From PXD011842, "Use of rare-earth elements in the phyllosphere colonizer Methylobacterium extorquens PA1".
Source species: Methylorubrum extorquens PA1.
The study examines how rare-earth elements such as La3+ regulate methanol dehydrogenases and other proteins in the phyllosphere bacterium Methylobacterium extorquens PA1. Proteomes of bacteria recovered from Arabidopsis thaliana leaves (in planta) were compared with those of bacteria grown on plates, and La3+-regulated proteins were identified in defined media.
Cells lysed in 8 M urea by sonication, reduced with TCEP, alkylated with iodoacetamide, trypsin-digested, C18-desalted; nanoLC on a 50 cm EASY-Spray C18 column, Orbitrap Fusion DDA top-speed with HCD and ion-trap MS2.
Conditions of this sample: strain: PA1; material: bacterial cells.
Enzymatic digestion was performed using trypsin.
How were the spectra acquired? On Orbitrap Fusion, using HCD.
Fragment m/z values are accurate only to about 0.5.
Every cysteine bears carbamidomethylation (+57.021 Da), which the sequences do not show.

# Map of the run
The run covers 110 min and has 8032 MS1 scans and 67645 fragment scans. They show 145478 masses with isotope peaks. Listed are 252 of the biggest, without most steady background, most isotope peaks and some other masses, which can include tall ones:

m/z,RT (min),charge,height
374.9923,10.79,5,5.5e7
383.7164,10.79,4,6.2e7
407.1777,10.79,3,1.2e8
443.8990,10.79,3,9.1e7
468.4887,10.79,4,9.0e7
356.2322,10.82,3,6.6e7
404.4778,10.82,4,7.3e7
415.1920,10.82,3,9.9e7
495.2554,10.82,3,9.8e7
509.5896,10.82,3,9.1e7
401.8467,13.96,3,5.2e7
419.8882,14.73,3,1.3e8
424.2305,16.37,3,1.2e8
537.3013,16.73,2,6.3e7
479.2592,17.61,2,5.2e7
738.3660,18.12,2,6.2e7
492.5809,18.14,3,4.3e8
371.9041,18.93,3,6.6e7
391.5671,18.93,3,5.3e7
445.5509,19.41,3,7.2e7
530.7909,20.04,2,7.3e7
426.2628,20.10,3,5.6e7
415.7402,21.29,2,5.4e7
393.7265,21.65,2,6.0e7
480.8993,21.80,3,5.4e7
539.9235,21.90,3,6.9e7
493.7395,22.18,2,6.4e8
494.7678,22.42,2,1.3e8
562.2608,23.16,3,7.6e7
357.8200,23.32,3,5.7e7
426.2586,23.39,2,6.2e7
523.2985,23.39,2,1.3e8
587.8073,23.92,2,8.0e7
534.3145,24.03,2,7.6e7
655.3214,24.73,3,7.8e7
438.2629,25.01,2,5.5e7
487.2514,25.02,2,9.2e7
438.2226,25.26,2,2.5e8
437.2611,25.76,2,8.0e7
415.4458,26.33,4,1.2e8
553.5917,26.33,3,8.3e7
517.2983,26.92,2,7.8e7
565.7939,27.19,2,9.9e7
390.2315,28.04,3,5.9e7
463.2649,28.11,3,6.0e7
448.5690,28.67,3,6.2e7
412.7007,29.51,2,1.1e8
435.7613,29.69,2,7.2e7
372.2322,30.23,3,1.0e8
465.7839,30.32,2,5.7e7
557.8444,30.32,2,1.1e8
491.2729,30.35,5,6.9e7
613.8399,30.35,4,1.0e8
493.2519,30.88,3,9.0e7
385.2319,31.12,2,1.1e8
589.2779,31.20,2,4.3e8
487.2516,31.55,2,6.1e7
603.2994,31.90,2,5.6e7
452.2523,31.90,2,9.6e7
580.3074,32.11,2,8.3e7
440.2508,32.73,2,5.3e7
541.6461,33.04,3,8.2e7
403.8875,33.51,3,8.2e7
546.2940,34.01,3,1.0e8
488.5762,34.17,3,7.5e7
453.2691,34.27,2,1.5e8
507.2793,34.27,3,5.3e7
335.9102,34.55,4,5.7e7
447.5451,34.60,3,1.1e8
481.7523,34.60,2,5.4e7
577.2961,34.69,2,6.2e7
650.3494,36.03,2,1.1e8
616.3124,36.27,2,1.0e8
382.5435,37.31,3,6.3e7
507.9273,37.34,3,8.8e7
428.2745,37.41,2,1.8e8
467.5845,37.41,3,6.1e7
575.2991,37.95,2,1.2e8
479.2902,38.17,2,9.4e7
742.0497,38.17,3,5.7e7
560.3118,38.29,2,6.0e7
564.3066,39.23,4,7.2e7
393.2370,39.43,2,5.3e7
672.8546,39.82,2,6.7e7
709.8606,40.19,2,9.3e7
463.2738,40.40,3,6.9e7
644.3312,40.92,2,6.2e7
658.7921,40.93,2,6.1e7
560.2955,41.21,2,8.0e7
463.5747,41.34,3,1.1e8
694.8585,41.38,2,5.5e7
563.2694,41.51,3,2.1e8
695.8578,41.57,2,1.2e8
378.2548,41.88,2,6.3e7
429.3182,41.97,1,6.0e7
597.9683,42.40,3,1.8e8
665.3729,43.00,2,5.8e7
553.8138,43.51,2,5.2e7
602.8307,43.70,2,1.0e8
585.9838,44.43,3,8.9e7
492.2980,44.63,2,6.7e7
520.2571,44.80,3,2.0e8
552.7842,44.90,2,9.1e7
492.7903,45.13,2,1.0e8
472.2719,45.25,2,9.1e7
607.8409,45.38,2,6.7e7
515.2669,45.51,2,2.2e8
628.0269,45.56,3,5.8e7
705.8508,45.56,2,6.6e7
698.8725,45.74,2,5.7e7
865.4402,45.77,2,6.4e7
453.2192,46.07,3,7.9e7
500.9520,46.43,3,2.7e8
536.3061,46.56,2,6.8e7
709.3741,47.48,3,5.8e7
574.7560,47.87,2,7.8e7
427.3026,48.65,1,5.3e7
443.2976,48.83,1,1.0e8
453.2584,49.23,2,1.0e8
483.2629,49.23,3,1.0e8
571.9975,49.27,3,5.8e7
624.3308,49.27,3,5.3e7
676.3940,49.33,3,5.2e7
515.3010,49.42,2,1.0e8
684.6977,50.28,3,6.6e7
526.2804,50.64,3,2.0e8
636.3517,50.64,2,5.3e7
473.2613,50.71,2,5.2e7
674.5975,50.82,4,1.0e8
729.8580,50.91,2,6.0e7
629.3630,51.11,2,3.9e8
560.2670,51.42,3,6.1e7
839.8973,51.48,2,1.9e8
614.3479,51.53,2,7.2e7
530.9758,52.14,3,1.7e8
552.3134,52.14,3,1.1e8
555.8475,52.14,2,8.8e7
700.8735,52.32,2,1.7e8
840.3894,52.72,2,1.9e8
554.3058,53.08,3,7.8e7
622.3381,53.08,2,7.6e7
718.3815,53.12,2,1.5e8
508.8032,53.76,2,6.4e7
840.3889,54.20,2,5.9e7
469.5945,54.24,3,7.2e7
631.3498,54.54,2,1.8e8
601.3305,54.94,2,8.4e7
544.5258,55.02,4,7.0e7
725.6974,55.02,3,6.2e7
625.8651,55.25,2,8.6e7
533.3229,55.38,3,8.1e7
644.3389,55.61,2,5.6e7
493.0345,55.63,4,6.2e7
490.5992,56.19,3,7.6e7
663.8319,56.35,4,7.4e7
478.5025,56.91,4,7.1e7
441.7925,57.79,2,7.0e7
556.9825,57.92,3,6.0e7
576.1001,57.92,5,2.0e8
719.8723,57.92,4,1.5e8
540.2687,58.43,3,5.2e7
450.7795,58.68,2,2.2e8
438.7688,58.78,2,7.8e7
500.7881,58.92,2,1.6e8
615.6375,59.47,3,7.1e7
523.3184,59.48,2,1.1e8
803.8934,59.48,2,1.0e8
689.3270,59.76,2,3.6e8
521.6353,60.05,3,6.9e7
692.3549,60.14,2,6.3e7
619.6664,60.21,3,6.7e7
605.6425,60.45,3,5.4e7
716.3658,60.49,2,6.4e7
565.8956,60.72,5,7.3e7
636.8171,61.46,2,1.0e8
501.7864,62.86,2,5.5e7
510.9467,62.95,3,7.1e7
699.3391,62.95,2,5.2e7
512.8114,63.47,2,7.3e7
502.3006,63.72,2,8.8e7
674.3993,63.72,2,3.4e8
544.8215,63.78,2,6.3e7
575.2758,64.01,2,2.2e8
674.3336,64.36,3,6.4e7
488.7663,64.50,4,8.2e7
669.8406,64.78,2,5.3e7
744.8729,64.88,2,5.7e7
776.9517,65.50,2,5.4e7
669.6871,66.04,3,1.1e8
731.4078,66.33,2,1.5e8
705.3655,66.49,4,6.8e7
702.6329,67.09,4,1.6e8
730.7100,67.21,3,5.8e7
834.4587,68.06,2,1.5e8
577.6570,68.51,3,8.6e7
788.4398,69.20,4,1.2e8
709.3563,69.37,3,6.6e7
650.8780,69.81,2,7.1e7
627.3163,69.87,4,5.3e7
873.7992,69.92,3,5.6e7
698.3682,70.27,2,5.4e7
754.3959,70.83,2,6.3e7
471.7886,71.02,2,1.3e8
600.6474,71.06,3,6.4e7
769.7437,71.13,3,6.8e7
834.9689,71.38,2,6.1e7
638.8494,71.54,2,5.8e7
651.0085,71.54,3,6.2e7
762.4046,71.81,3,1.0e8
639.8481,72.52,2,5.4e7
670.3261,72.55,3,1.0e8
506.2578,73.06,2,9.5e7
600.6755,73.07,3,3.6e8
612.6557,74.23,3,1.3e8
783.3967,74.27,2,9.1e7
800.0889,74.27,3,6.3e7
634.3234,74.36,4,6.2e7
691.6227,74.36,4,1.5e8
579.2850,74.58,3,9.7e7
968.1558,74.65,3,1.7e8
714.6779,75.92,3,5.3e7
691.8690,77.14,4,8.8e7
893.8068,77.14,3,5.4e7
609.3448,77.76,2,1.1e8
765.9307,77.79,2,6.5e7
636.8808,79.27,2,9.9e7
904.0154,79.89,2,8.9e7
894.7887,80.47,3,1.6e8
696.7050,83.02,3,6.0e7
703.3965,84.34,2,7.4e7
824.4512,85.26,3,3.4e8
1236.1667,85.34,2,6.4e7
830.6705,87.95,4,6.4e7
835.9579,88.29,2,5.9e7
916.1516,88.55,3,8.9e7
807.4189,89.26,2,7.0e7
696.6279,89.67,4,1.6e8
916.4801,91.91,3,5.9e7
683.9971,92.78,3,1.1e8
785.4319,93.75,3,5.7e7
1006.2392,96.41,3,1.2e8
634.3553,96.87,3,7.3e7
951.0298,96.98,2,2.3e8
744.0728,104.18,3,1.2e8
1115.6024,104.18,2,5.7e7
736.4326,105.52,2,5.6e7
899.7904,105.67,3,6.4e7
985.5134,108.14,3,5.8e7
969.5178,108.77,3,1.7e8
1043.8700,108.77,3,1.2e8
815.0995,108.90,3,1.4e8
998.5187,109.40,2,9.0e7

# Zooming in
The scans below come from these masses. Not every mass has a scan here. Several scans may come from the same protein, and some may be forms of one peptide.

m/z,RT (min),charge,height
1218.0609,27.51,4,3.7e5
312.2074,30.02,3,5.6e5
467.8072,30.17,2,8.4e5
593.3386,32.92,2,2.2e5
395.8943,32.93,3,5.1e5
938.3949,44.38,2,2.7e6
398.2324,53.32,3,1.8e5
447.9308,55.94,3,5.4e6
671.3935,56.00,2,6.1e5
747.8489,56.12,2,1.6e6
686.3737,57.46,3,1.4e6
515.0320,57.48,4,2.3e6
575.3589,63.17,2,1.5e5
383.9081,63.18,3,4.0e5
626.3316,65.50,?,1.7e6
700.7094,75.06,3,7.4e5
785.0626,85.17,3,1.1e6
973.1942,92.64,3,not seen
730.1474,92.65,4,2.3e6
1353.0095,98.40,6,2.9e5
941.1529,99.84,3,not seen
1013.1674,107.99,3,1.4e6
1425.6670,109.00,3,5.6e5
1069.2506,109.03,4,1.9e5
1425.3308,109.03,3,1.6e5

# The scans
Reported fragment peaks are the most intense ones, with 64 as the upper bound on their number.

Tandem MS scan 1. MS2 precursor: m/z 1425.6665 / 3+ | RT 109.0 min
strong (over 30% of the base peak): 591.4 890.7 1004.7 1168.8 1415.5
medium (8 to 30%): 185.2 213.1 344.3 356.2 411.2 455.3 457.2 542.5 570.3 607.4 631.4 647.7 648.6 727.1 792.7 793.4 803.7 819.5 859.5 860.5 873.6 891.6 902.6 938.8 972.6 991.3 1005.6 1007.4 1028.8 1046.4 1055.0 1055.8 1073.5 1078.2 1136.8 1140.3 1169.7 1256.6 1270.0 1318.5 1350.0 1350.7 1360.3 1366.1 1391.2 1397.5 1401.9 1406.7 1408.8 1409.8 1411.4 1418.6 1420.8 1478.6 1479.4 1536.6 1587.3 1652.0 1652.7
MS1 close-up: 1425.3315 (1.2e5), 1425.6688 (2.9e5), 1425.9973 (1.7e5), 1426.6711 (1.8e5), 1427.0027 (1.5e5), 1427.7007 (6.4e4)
Suggested sequence: LVEDLCEIMTDGSLCAMGGLTPMPVMSAITNFPEDFRR at M+1
Match probability: 0.70
Next best: LVEDLCEIMTDGSLCAMGGLTPMPVMSAITN[+0.9840]FPEDFRR 0.20
From: Formate dehydrogenase (KEC54_25360, A0AAX3WHX1, Methylorubrum extorquens)
Assigned peaks under the best match: 185.2: a2 | 213.1: b2 | 457.2: b4 | 570.3: b5 | 591.4: y9 2+ | 727.1: y12 2+ | 792.7: y13 2+ | 819.5: y6 | 859.5: b7 | 860.5: b7 isotope | 890.7: y15 2+ | 972.6: b8 | 1004.7: y17 2+ | 1055.0: y18 2+ | 1140.3: y20 2+ | 1168.8: y21 2+ | 1270.0: y23 2+ | 1350.0: y24 2+ | 1478.6: y27 2+ | 1652.0: y30 2+

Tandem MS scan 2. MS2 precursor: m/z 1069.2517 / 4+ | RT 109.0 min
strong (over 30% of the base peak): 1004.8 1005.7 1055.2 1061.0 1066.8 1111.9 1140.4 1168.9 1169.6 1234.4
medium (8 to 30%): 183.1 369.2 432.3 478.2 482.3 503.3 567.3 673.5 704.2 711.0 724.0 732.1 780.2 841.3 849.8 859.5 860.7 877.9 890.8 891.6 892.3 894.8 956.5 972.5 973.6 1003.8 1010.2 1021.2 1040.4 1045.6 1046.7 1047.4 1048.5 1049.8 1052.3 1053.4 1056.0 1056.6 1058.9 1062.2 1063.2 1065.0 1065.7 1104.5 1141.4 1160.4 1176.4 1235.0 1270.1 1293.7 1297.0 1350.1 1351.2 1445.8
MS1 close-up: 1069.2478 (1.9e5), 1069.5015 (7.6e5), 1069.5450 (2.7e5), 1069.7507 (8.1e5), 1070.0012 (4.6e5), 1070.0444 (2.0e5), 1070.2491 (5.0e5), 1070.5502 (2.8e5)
Suggested sequence: LVEDLCEIMTDGSLCAMGGLTPMPVMSAITNFPEDFRR
Match probability: 0.90
From: Formate dehydrogenase (KEC54_25360, A0AAX3WHX1, Methylorubrum extorquens)
Assigned peaks: 478.2: y3 | 859.5: b7 | 860.7: b7 isotope | 890.8: y15 2+ | 972.5: b8 | 1004.8: y17 2+ | 1055.2: y18 2+ | 1065.0: precursor-H2O 4+ | 1111.9: y19 2+ | 1140.4: y20 2+ | 1168.9: y21 2+ | 1234.4: y22 2+ | 1297.0: b24 2+ | 1350.1: y24 2+

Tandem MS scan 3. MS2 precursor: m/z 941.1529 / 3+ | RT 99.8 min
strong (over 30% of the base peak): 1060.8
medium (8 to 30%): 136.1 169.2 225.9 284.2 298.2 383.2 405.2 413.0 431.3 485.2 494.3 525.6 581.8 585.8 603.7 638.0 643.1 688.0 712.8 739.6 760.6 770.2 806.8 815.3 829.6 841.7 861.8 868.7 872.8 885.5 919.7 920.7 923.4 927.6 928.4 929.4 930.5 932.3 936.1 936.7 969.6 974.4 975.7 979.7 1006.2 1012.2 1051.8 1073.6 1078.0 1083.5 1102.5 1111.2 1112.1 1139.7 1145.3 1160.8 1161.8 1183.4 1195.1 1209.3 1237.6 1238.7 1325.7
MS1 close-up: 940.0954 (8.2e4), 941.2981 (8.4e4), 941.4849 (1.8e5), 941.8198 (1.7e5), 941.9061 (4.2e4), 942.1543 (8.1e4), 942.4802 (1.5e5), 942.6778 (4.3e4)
Suggested sequence: IAYGPVTPADVEGLLDAGLTEGGEHALR
Match probability: 0.90
From: Formate dehydrogenase (KEC54_25360, A0AAX3WHX1, Methylorubrum extorquens)
Assigned peaks: 136.1: immonium Y | 405.2: b4 | 739.6: y7 | 806.8: y24 3+ or b16 2+ | 969.6: y9 | 1012.2: y20 2+ | 1051.8: y21-H2O 2+ | 1060.8: y21 2+ | 1111.2: y22 2+ | 1139.7: y11 | 1160.8: y23 2+ | 1209.3: y24 2+ | 1237.6: y25 2+ | 1325.7: y13

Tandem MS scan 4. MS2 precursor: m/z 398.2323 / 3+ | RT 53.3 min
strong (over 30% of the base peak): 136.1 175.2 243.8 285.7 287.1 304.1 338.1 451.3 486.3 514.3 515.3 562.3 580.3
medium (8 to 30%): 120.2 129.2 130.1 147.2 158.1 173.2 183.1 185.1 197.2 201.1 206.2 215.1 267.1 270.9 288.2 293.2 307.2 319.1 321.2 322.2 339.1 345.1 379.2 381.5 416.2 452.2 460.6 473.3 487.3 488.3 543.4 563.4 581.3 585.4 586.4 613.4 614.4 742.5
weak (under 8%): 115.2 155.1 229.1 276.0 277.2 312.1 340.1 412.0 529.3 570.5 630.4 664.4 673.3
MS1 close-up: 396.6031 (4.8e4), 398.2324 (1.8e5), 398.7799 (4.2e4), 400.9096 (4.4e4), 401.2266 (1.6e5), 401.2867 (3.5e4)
Suggested sequence: FRPLVELYR
Match probability: 0.99
From: LLM class flavin-dependent oxidoreductase (KEC54_09585, A0AAX3WK07, Methylorubrum extorquens)
Assigned peaks: 136.1: immonium Y | 158.1: y1-NH3 | 175.2: y1 | 201.1: b3 2+ | 287.1: b2-NH3 | 304.1: b2 | 307.2: b5 2+ | 321.2: y2-NH3 | 338.1: y2 | 451.3: y3 | 452.2: y3 isotope | 514.3: b4 | 515.3: b4 isotope | 580.3: y4 | 581.3: y4 isotope | 613.4: b5 | 614.4: b5 isotope | 742.5: b6

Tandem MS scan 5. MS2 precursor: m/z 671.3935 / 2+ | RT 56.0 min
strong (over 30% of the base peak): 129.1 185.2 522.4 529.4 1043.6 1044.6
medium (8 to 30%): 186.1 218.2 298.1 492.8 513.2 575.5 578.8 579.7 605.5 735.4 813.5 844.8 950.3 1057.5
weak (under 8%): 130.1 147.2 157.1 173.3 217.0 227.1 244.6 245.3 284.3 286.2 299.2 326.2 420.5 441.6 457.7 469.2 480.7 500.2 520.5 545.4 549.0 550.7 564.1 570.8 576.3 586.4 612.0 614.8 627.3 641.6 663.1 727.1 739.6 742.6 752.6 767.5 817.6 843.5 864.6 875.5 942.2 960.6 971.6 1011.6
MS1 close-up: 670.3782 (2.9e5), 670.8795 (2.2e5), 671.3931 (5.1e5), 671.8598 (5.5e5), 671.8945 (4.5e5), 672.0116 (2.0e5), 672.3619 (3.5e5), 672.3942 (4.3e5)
Suggested sequence: LGKPEEIPFLAK
Match probability: 0.99
From: Formate dehydrogenase (KEC54_25360, A0AAX3WHX1, Methylorubrum extorquens)
Assigned peaks: 129.1: y1-H2O | 147.2: y1 | 218.2: y2 | 513.2: y9-H2O 2+ | 522.4: y9 2+ | 575.5: y5 | 576.3: y5 isotope | 586.4: y10 2+ | 767.5: b7 | 817.6: y7 | 864.6: b8 | 1011.6: b9 | 1043.6: y9 | 1044.6: y9 isotope

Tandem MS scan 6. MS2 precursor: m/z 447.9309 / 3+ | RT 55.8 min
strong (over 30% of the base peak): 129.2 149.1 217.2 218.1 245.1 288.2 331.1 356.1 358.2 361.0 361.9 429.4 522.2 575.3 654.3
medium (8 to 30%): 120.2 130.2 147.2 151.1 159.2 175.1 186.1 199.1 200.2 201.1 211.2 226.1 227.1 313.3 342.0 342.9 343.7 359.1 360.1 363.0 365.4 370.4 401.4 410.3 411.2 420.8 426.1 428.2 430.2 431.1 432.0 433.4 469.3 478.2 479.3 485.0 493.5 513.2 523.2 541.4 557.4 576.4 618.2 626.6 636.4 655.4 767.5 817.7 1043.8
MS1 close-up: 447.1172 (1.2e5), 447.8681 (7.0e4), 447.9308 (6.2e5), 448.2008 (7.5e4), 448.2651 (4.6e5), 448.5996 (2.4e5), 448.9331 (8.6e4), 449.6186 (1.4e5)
Same neutral mass as scan 5, at another charge and at about the same time. Recurring here: that scan's b7, y1, y2, y5 and y9 2+.
Suggested sequence: LGKPEEIPFLAK
Match probability: 0.99
From: Formate dehydrogenase (KEC54_25360, A0AAX3WHX1, Methylorubrum extorquens)
Assigned peaks: 120.2: immonium F | 147.2: y1 | 201.1: y2-NH3 | 218.1: y2 | 288.2: y5 2+ | 331.1: y3 | 478.2: y4 | 522.2: y9 2+ | 575.3: y5 | 576.4: y5 isotope | 654.3: b6 | 655.4: b6 isotope | 767.5: b7

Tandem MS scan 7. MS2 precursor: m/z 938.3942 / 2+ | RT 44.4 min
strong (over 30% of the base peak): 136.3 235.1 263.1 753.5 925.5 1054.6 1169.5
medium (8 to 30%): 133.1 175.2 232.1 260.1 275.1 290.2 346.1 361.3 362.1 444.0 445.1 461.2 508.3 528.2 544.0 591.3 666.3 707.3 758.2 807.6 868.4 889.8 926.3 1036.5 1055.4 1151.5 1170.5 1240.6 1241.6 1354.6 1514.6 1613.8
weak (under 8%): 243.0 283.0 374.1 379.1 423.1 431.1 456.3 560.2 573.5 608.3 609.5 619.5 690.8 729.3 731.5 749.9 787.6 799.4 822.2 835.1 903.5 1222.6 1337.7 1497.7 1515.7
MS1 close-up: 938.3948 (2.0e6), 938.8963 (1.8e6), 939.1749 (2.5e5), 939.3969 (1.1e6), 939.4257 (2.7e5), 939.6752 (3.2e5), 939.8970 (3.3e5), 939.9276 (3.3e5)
Suggested sequence: YVVCNADEGDSGTFADR
Match probability: 0.99
From: Formate dehydrogenase (KEC54_25360, A0AAX3WHX1, Methylorubrum extorquens)
Assigned peaks: 175.2: y1 | 235.1: a2 | 263.1: b2 | 290.2: y2 | 361.3: y3 | 362.1: b3 | 508.3: y4 | 528.2: y10 2+ | 591.3: y5-H2O | 608.3: a5 | 609.5: y5 | 619.5: b5-NH3 | 666.3: y6 | 707.3: b6 | 753.5: y7 | 758.2: y14 2+ | 807.6: y15 2+ | 822.2: b7 | 868.4: y8 | 925.5: y9 | 926.3: y9 isotope | 1036.5: y10-H2O | 1054.6: y10 | 1055.4: y10 isotope | 1151.5: y11-H2O | 1169.5: y11 | 1170.5: y11 isotope | 1222.6: y12-H2O | 1240.6: y12 | 1241.6: y12 isotope | 1337.7: y13-NH3 | 1354.6: y13 | 1514.6: y14 | 1613.8: y15

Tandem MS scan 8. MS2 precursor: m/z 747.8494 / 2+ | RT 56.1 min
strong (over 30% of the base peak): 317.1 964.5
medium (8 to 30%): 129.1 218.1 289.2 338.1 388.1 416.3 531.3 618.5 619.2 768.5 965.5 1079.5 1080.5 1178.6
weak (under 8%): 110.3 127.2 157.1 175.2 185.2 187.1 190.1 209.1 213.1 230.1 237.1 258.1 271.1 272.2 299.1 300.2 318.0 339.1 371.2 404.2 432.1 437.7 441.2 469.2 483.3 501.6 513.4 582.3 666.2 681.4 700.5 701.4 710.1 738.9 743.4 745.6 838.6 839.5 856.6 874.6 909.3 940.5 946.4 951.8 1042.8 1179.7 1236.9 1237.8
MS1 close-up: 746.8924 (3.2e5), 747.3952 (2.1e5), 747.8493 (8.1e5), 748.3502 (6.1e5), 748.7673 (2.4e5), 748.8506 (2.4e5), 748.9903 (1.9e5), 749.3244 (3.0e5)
Suggested sequence: CGVVDPVSVEDYR
Match probability: 0.99
From: Formate dehydrogenase (KEC54_25360, A0AAX3WHX1, Methylorubrum extorquens)
Assigned peaks: 157.1: y1-H2O | 175.2: y1 | 190.1: a2 | 218.1: b2 | 289.2: a3 | 299.1: b3-H2O | 317.1: b3 | 338.1: y2 | 388.1: a4 | 416.3: b4 | 531.3: b5 | 582.3: y4 | 681.4: y5 | 738.9: precursor-H2O 2+ | 768.5: y6 | 964.5: y8 | 965.5: y8 isotope | 1079.5: y9 | 1080.5: y9 isotope | 1178.6: y10 | 1179.7: y10 isotope

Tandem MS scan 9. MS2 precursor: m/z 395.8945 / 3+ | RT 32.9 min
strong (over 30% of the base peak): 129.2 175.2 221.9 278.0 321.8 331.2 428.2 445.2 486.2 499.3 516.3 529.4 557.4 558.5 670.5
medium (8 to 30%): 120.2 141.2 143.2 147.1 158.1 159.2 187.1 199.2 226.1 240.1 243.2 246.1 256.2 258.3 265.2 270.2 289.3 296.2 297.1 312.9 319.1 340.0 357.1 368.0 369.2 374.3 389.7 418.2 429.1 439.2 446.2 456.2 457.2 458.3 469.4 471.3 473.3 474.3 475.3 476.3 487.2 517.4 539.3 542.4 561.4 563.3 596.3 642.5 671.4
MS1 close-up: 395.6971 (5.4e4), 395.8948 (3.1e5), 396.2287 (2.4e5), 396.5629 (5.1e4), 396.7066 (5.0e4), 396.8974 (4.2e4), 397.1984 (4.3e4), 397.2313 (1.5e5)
Suggested sequence: TLRDAIANGVR
Match probability: 0.99
From: Formate dehydrogenase (KEC54_25360, A0AAX3WHX1, Methylorubrum extorquens)
Assigned peaks: 158.1: y1-NH3 | 175.2: y1 | 187.1: a2 | 256.2: y2-H2O | 331.2: y3 | 428.2: b8 2+ | 445.2: y4 | 446.2: y4 isotope | 486.2: b4 or y9 2+ | 516.3: y5 | 517.4: y5 isotope | 557.4: b5 | 558.5: b5 isotope | 670.5: b6

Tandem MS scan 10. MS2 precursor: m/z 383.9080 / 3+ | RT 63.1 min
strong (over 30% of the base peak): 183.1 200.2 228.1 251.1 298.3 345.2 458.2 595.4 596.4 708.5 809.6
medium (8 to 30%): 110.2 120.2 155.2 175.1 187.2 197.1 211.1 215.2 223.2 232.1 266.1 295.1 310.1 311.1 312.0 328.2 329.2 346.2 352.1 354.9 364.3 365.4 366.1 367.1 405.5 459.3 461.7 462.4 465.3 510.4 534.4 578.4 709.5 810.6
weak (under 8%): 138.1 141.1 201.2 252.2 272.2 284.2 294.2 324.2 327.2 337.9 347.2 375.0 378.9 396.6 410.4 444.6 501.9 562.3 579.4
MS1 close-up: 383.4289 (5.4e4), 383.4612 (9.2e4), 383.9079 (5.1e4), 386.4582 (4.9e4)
Suggested sequence: INLTLHILGR
Match probability: 0.99
From: 4-diphosphocytidyl-2-C-methyl-D-erythritol kinase (ispE, A9VX42, Methylorubrum extorquens)
Assigned peaks: 110.2: immonium H | 175.1: y1 | 200.2: a2 | 211.1: b2-NH3 | 228.1: b2 | 232.1: y2 | 298.3: y5 2+ | 324.2: b3-NH3 | 327.2: y3-H2O | 328.2: y3-NH3 | 345.2: y3 | 354.9: y6 2+ | 405.5: y7 2+ | 458.2: y4 | 459.3: y4 isotope | 461.7: y8 2+ | 578.4: y5-NH3 | 595.4: y5 | 596.4: y5 isotope | 708.5: y6 | 709.5: y6 isotope | 809.6: y7

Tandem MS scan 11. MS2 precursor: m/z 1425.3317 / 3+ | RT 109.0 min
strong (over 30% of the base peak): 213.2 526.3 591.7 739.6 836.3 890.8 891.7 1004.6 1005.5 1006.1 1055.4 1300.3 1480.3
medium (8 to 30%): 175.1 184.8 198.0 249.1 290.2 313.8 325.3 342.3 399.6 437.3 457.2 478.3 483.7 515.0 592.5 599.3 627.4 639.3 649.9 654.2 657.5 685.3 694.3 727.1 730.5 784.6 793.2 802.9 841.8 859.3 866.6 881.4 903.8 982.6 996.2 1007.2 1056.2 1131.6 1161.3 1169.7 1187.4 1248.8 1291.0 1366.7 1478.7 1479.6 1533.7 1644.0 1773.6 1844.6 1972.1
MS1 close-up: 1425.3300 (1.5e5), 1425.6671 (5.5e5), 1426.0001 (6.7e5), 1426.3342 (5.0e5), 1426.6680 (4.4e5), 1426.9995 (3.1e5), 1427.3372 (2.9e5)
Same neutral mass as scan 2, in a different charge state and at about the same time. The peaks in common include that scan's b7, y3, y15 2+, y17 2+ and y18 2+.
Suggested sequence: LVEDLCEIMTDGSLCAMGGLTPMPVMSAITNFPEDFRR
Match probability: 0.90
From: Formate dehydrogenase (KEC54_25360, A0AAX3WHX1, Methylorubrum extorquens)
Assigned peaks: 175.1: y1 | 213.2: b2 | 342.3: b3 | 457.2: b4 | 478.3: y3 | 483.7: y7 2+ | 591.7: y9 2+ | 727.1: y12 2+ | 730.5: b6 | 859.3: b7 | 890.8: y15 2+ | 1004.6: y17 2+ | 1055.4: y18 2+ | 1478.7: y27 2+

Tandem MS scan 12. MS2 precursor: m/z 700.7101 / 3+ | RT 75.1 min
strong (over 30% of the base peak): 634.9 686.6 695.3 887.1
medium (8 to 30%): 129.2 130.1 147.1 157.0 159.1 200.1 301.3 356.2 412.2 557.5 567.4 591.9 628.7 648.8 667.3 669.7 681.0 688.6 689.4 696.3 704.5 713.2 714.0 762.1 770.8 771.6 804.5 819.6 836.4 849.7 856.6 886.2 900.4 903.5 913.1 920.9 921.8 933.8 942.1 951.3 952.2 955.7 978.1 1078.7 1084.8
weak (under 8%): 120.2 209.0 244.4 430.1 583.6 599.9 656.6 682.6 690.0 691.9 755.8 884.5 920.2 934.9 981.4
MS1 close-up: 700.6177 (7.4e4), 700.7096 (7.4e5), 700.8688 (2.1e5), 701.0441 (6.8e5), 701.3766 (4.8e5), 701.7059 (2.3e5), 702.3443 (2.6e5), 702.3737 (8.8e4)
Suggested sequence: [+43.0058]-GVETMDKVISGIRPEANLK
Match probability: 0.80
From: Formate dehydrogenase (KEC54_25360, A0AAX3WHX1, Methylorubrum extorquens), if the peptide is right
Assigned peaks: 147.1: y1 | 200.1: b2 | 301.3: a3 | 356.2: y3-H2O | 412.2: b4-H2O | 430.1: b4 | 648.8: y12 2+ | 713.2: y13 2+ | 770.8: y14 2+ | 804.5: b7 | 819.6: b15-H2O 2+ | 836.4: y15 2+ | 903.5: b8 | 920.9: b17 2+ | 951.3: y17 2+ | 1084.8: y10

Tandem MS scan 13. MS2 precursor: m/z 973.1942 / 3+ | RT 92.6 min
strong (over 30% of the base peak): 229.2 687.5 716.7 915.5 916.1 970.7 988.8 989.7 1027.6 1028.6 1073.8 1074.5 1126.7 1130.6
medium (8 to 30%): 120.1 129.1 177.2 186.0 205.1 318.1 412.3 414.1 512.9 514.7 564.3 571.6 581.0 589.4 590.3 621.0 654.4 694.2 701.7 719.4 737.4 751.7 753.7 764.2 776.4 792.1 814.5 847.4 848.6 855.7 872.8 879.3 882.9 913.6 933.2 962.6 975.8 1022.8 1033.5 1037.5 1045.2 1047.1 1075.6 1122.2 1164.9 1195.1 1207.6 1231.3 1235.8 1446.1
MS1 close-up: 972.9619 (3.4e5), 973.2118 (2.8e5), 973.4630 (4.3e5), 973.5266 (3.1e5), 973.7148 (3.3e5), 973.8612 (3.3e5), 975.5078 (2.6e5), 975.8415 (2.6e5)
Suggested sequence: GFLGKPTLVNNVMTFTAVPYILEHGAK
Match probability: 0.99
From: Formate dehydrogenase (KEC54_25360, A0AAX3WHX1, Methylorubrum extorquens)
Assigned peaks: 120.1: immonium F | 177.2: a2 | 205.1: b2 | 318.1: b3 | 412.3: y4 | 571.6: b11 2+ | 621.0: b12 2+ | 654.4: y6 | 814.5: b8 | 848.6: y23 3+ | 913.6: b9 | 1027.6: y9 or b10 | 1126.7: y10

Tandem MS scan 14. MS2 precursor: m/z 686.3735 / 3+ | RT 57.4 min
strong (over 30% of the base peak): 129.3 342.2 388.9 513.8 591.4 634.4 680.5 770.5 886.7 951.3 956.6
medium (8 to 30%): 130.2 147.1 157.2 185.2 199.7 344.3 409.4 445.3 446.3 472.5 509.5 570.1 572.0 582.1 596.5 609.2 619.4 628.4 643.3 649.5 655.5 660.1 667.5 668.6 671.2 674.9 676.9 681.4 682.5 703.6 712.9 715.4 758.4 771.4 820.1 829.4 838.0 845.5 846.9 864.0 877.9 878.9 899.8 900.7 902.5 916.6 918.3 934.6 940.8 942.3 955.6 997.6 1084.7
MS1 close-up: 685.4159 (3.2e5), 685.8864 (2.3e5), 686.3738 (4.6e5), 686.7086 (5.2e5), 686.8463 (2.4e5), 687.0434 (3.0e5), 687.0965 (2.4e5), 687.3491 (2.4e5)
Suggested sequence: GVETMDKVISGIRPEANLK
Match probability: 0.99
From: Formate dehydrogenase (KEC54_25360, A0AAX3WHX1, Methylorubrum extorquens)
Assigned peaks: 129.3: a2 or y1-H2O | 147.1: y1 | 157.2: b2 | 445.3: y4 | 591.4: y16 3+ | 634.4: y17 3+ | 671.2: y6 | 680.5: precursor-H2O 3+ | 712.9: y13 2+ | 770.5: y14 2+ | 886.7: y16 2+ | 899.8: b17 2+ | 951.3: y17 2+ | 997.6: y9 | 1084.7: y10

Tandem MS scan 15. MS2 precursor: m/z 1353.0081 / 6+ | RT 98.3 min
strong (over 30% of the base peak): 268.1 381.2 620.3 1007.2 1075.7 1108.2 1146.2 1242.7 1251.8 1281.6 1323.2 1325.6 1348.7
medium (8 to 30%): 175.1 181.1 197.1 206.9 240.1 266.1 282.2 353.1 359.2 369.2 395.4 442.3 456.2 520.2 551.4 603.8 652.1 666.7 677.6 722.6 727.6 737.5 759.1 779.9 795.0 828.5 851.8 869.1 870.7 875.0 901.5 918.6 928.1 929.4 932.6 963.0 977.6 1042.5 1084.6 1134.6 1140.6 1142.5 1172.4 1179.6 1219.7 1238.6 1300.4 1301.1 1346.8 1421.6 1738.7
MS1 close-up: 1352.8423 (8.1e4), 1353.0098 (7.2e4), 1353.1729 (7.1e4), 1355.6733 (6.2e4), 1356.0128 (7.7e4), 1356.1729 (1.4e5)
Suggested sequence: none found

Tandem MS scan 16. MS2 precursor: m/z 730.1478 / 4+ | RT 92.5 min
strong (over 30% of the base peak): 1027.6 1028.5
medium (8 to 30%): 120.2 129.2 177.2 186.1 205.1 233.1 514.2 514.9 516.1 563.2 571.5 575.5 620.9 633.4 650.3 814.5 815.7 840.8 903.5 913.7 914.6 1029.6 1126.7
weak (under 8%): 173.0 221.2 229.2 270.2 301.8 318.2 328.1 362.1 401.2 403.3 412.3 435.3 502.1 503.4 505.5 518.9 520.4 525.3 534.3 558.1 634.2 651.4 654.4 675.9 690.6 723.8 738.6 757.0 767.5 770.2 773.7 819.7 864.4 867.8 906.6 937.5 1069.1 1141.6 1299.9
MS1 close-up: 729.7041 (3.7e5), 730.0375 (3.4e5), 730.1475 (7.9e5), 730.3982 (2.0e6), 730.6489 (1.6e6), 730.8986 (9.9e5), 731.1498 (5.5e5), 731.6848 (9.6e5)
Same neutral mass as scan 13, at another charge and at about the same time. The peaks in common include that scan's b3, b8, b9, b11 2+, b12 2+, y4, y6 and y10.
Suggested sequence: GFLGKPTLVNNVMTFTAVPYILEHGAK
Match probability: 0.99
From: Formate dehydrogenase (KEC54_25360, A0AAX3WHX1, Methylorubrum extorquens)
Assigned peaks: 120.2: immonium F | 129.2: y1-H2O | 177.2: a2 | 205.1: b2 | 318.2: b3 | 412.3: y4 | 503.4: b5 | 514.2: y9 2+ or b10 2+ | 571.5: b11 2+ | 620.9: b12 2+ | 654.4: y6 | 767.5: y7 | 814.5: b8 | 913.7: b9 | 1027.6: y9 or b10 | 1126.7: y10 | 1141.6: b11

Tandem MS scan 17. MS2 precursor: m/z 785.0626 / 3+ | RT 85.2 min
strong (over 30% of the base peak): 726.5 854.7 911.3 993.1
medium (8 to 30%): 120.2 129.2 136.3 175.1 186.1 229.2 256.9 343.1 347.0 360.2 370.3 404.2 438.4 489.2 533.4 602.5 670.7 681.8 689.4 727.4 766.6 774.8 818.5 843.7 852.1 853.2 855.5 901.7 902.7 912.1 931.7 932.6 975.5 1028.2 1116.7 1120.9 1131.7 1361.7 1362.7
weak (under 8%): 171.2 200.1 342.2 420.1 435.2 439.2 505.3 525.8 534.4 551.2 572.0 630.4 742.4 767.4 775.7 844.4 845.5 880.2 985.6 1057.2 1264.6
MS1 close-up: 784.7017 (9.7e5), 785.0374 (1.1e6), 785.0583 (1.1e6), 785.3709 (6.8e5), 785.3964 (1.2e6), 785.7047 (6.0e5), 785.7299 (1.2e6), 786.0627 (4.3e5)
Suggested sequence: LGAGAYICGEETSLLESLEGKR
Match probability: 0.99
From: Formate dehydrogenase (KEC54_25360, A0AAX3WHX1, Methylorubrum extorquens)
Assigned peaks: 171.2: b2 | 175.1: y1 | 343.1: y3-NH3 | 360.2: y3 | 370.3: b5 | 489.2: y4 | 505.3: a6 | 533.4: b6 | 602.5: y5 | 681.8: y12 2+ | 689.4: y6 | 774.8: y14 2+ | 818.5: y7 | 854.7: y15 2+ | 911.3: y16 2+ | 931.7: y8 | 1028.2: y18 2+ | 1120.9: y21 2+ | 1131.7: y10 | 1361.7: y12 | 1362.7: y12 isotope

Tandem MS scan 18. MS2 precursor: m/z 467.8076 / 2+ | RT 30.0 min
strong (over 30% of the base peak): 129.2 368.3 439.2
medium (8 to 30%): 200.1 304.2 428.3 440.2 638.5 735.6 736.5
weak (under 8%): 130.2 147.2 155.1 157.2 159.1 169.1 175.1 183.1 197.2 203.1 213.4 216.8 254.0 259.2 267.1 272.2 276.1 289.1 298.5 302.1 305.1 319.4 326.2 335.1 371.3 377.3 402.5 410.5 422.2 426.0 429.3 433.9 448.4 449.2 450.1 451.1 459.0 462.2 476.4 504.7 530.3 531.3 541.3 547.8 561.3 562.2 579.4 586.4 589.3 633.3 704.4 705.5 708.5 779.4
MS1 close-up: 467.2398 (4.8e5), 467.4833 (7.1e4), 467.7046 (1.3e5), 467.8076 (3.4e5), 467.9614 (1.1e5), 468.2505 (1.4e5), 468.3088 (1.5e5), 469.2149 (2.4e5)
Suggested sequence: AKPPIPALK
Match probability: 0.95
From: Formate dehydrogenase (KEC54_25360, A0AAX3WHX1, Methylorubrum extorquens)
Assigned peaks: 129.2: y1-H2O | 147.2: y1 | 183.1: b2-NH3 | 200.1: b2 | 368.3: y7 2+ | 377.3: b4-NH3 | 428.3: y4 | 541.3: y5 | 586.4: b6-H2O | 638.5: y6 | 735.6: y7 | 736.5: y7 isotope

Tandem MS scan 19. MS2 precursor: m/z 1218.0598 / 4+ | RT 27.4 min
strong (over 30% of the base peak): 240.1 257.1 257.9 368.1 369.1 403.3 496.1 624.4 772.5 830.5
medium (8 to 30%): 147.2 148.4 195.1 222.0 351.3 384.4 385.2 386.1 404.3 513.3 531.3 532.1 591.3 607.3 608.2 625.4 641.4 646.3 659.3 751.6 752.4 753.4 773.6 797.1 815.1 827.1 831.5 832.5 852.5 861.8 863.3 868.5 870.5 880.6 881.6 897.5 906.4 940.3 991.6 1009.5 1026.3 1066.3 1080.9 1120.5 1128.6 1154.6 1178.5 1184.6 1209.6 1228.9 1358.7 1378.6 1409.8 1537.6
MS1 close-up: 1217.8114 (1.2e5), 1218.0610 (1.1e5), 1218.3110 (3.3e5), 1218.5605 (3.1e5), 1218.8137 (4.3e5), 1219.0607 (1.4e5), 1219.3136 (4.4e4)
Suggested sequence: no peptide assigned

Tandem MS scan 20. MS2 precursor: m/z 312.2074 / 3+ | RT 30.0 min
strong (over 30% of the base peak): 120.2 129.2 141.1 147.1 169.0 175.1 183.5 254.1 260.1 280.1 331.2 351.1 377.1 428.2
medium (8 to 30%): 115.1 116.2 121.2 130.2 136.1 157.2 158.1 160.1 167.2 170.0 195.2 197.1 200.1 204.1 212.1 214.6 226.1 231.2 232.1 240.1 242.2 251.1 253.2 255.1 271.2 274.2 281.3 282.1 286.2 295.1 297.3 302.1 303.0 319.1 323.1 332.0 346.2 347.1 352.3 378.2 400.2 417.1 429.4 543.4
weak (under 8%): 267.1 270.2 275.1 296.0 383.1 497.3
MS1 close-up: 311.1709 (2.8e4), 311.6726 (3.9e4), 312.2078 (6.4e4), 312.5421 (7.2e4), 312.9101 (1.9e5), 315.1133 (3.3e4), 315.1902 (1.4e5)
The same neutral mass as scan 18, in a different charge state and at about the same time. Recurring here: that scan's b2, y1 and y4.
Suggested sequence: AKPPIPALK
Match probability: 0.99
From: Formate dehydrogenase (KEC54_25360, A0AAX3WHX1, Methylorubrum extorquens)
Assigned peaks: 147.1: y1 | 200.1: b2 | 214.6: y4 2+ | 242.2: y2-H2O | 254.1: b5 2+ | 260.1: y2 | 271.2: y5 2+ | 280.1: b3-NH3 | 331.2: y3 | 428.2: y4 | 429.4: y4 isotope

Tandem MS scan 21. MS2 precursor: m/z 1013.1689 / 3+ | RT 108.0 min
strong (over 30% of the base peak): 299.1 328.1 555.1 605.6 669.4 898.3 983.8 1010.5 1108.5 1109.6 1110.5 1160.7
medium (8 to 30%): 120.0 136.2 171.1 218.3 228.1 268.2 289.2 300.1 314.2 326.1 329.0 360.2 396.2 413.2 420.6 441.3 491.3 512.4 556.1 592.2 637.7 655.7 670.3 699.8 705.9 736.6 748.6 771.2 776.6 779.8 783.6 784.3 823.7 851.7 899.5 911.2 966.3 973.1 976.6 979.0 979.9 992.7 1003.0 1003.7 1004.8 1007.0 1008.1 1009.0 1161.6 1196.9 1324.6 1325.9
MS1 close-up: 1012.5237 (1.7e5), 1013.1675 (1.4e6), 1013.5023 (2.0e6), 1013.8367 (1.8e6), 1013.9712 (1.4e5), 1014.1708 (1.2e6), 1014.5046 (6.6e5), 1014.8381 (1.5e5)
Suggested sequence: AVQVGGPLGAYFPDDLLDTPLDYEAMAAK
Match probability: 0.99
From: Formate dehydrogenase (KEC54_25360, A0AAX3WHX1, Methylorubrum extorquens)
Assigned peaks: 120.0: immonium F | 136.2: immonium Y | 171.1: b2 | 218.3: y2 | 289.2: y3 | 299.1: b3 | 491.3: y5 | 512.4: b6 | 555.1: y10 2+ | 605.6: y11 2+ | 783.6: y7 | 898.3: y8 | 899.5: y8 isotope | 1108.5: y10 | 1160.7: b12 | 1161.6: b12 isotope | 1324.6: y12

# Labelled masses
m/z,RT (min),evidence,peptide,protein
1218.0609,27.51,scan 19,not assigned,-
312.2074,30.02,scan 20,AKPPIPALK,Formate dehydrogenase (A0AAX3WHX1)
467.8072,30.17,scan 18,AKPPIPALK,Formate dehydrogenase (A0AAX3WHX1)
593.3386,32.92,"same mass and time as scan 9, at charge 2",TLRDAIANGVR,Formate dehydrogenase (A0AAX3WHX1)
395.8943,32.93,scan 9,TLRDAIANGVR,Formate dehydrogenase (A0AAX3WHX1)
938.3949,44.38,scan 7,YVVCNADEGDSGTFADR,Formate dehydrogenase (A0AAX3WHX1)
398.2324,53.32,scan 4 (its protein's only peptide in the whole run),FRPLVELYR,LLM class flavin-dependent oxidoreductase (A0AAX3WK07) (rests on one peptide)
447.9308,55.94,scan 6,LGKPEEIPFLAK,Formate dehydrogenase (A0AAX3WHX1)
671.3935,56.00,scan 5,LGKPEEIPFLAK,Formate dehydrogenase (A0AAX3WHX1)
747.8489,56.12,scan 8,CGVVDPVSVEDYR,Formate dehydrogenase (A0AAX3WHX1)
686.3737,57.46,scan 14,GVETMDKVISGIRPEANLK,Formate dehydrogenase (A0AAX3WHX1)
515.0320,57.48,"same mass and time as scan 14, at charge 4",GVETMDKVISGIRPEANLK,Formate dehydrogenase (A0AAX3WHX1)
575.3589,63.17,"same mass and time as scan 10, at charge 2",INLTLHILGR,ispE
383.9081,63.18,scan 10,INLTLHILGR,ispE
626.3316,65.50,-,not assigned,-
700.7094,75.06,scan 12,[+43.0058]-GVETMDKVISGIRPEANLK (uncertain),"Formate dehydrogenase (A0AAX3WHX1), if the peptide is right"
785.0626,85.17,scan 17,LGAGAYICGEETSLLESLEGKR,Formate dehydrogenase (A0AAX3WHX1)
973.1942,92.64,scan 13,GFLGKPTLVNNVMTFTAVPYILEHGAK,Formate dehydrogenase (A0AAX3WHX1)
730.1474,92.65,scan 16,GFLGKPTLVNNVMTFTAVPYILEHGAK,Formate dehydrogenase (A0AAX3WHX1)
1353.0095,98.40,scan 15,not assigned,-
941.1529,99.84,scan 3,IAYGPVTPADVEGLLDAGLTEGGEHALR,Formate dehydrogenase (A0AAX3WHX1)
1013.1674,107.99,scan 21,AVQVGGPLGAYFPDDLLDTPLDYEAMAAK,Formate dehydrogenase (A0AAX3WHX1)
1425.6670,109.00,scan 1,LVEDLCEIMTDGSLCAMGGLTPMPVMSAITNFPEDFRR at M+1 (modification uncertain),Formate dehydrogenase (A0AAX3WHX1)
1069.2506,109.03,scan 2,LVEDLCEIMTDGSLCAMGGLTPMPVMSAITNFPEDFRR,Formate dehydrogenase (A0AAX3WHX1)
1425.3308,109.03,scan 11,LVEDLCEIMTDGSLCAMGGLTPMPVMSAITNFPEDFRR,Formate dehydrogenase (A0AAX3WHX1)

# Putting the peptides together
- Scans 1, 2, 3, 5, 6, 7, 8, 9, 11, 13, 14, 16, 17, 18, 20 and 21: 11 peptides of Formate dehydrogenase (KEC54_25360, A0AAX3WHX1, Methylorubrum extorquens). These scans cover residues 62-101, 110-122, 176-192, 232-242, 263-284, 289-324, 379-407 and 454-510 of its 519 residues. Scan 12 may belong here too.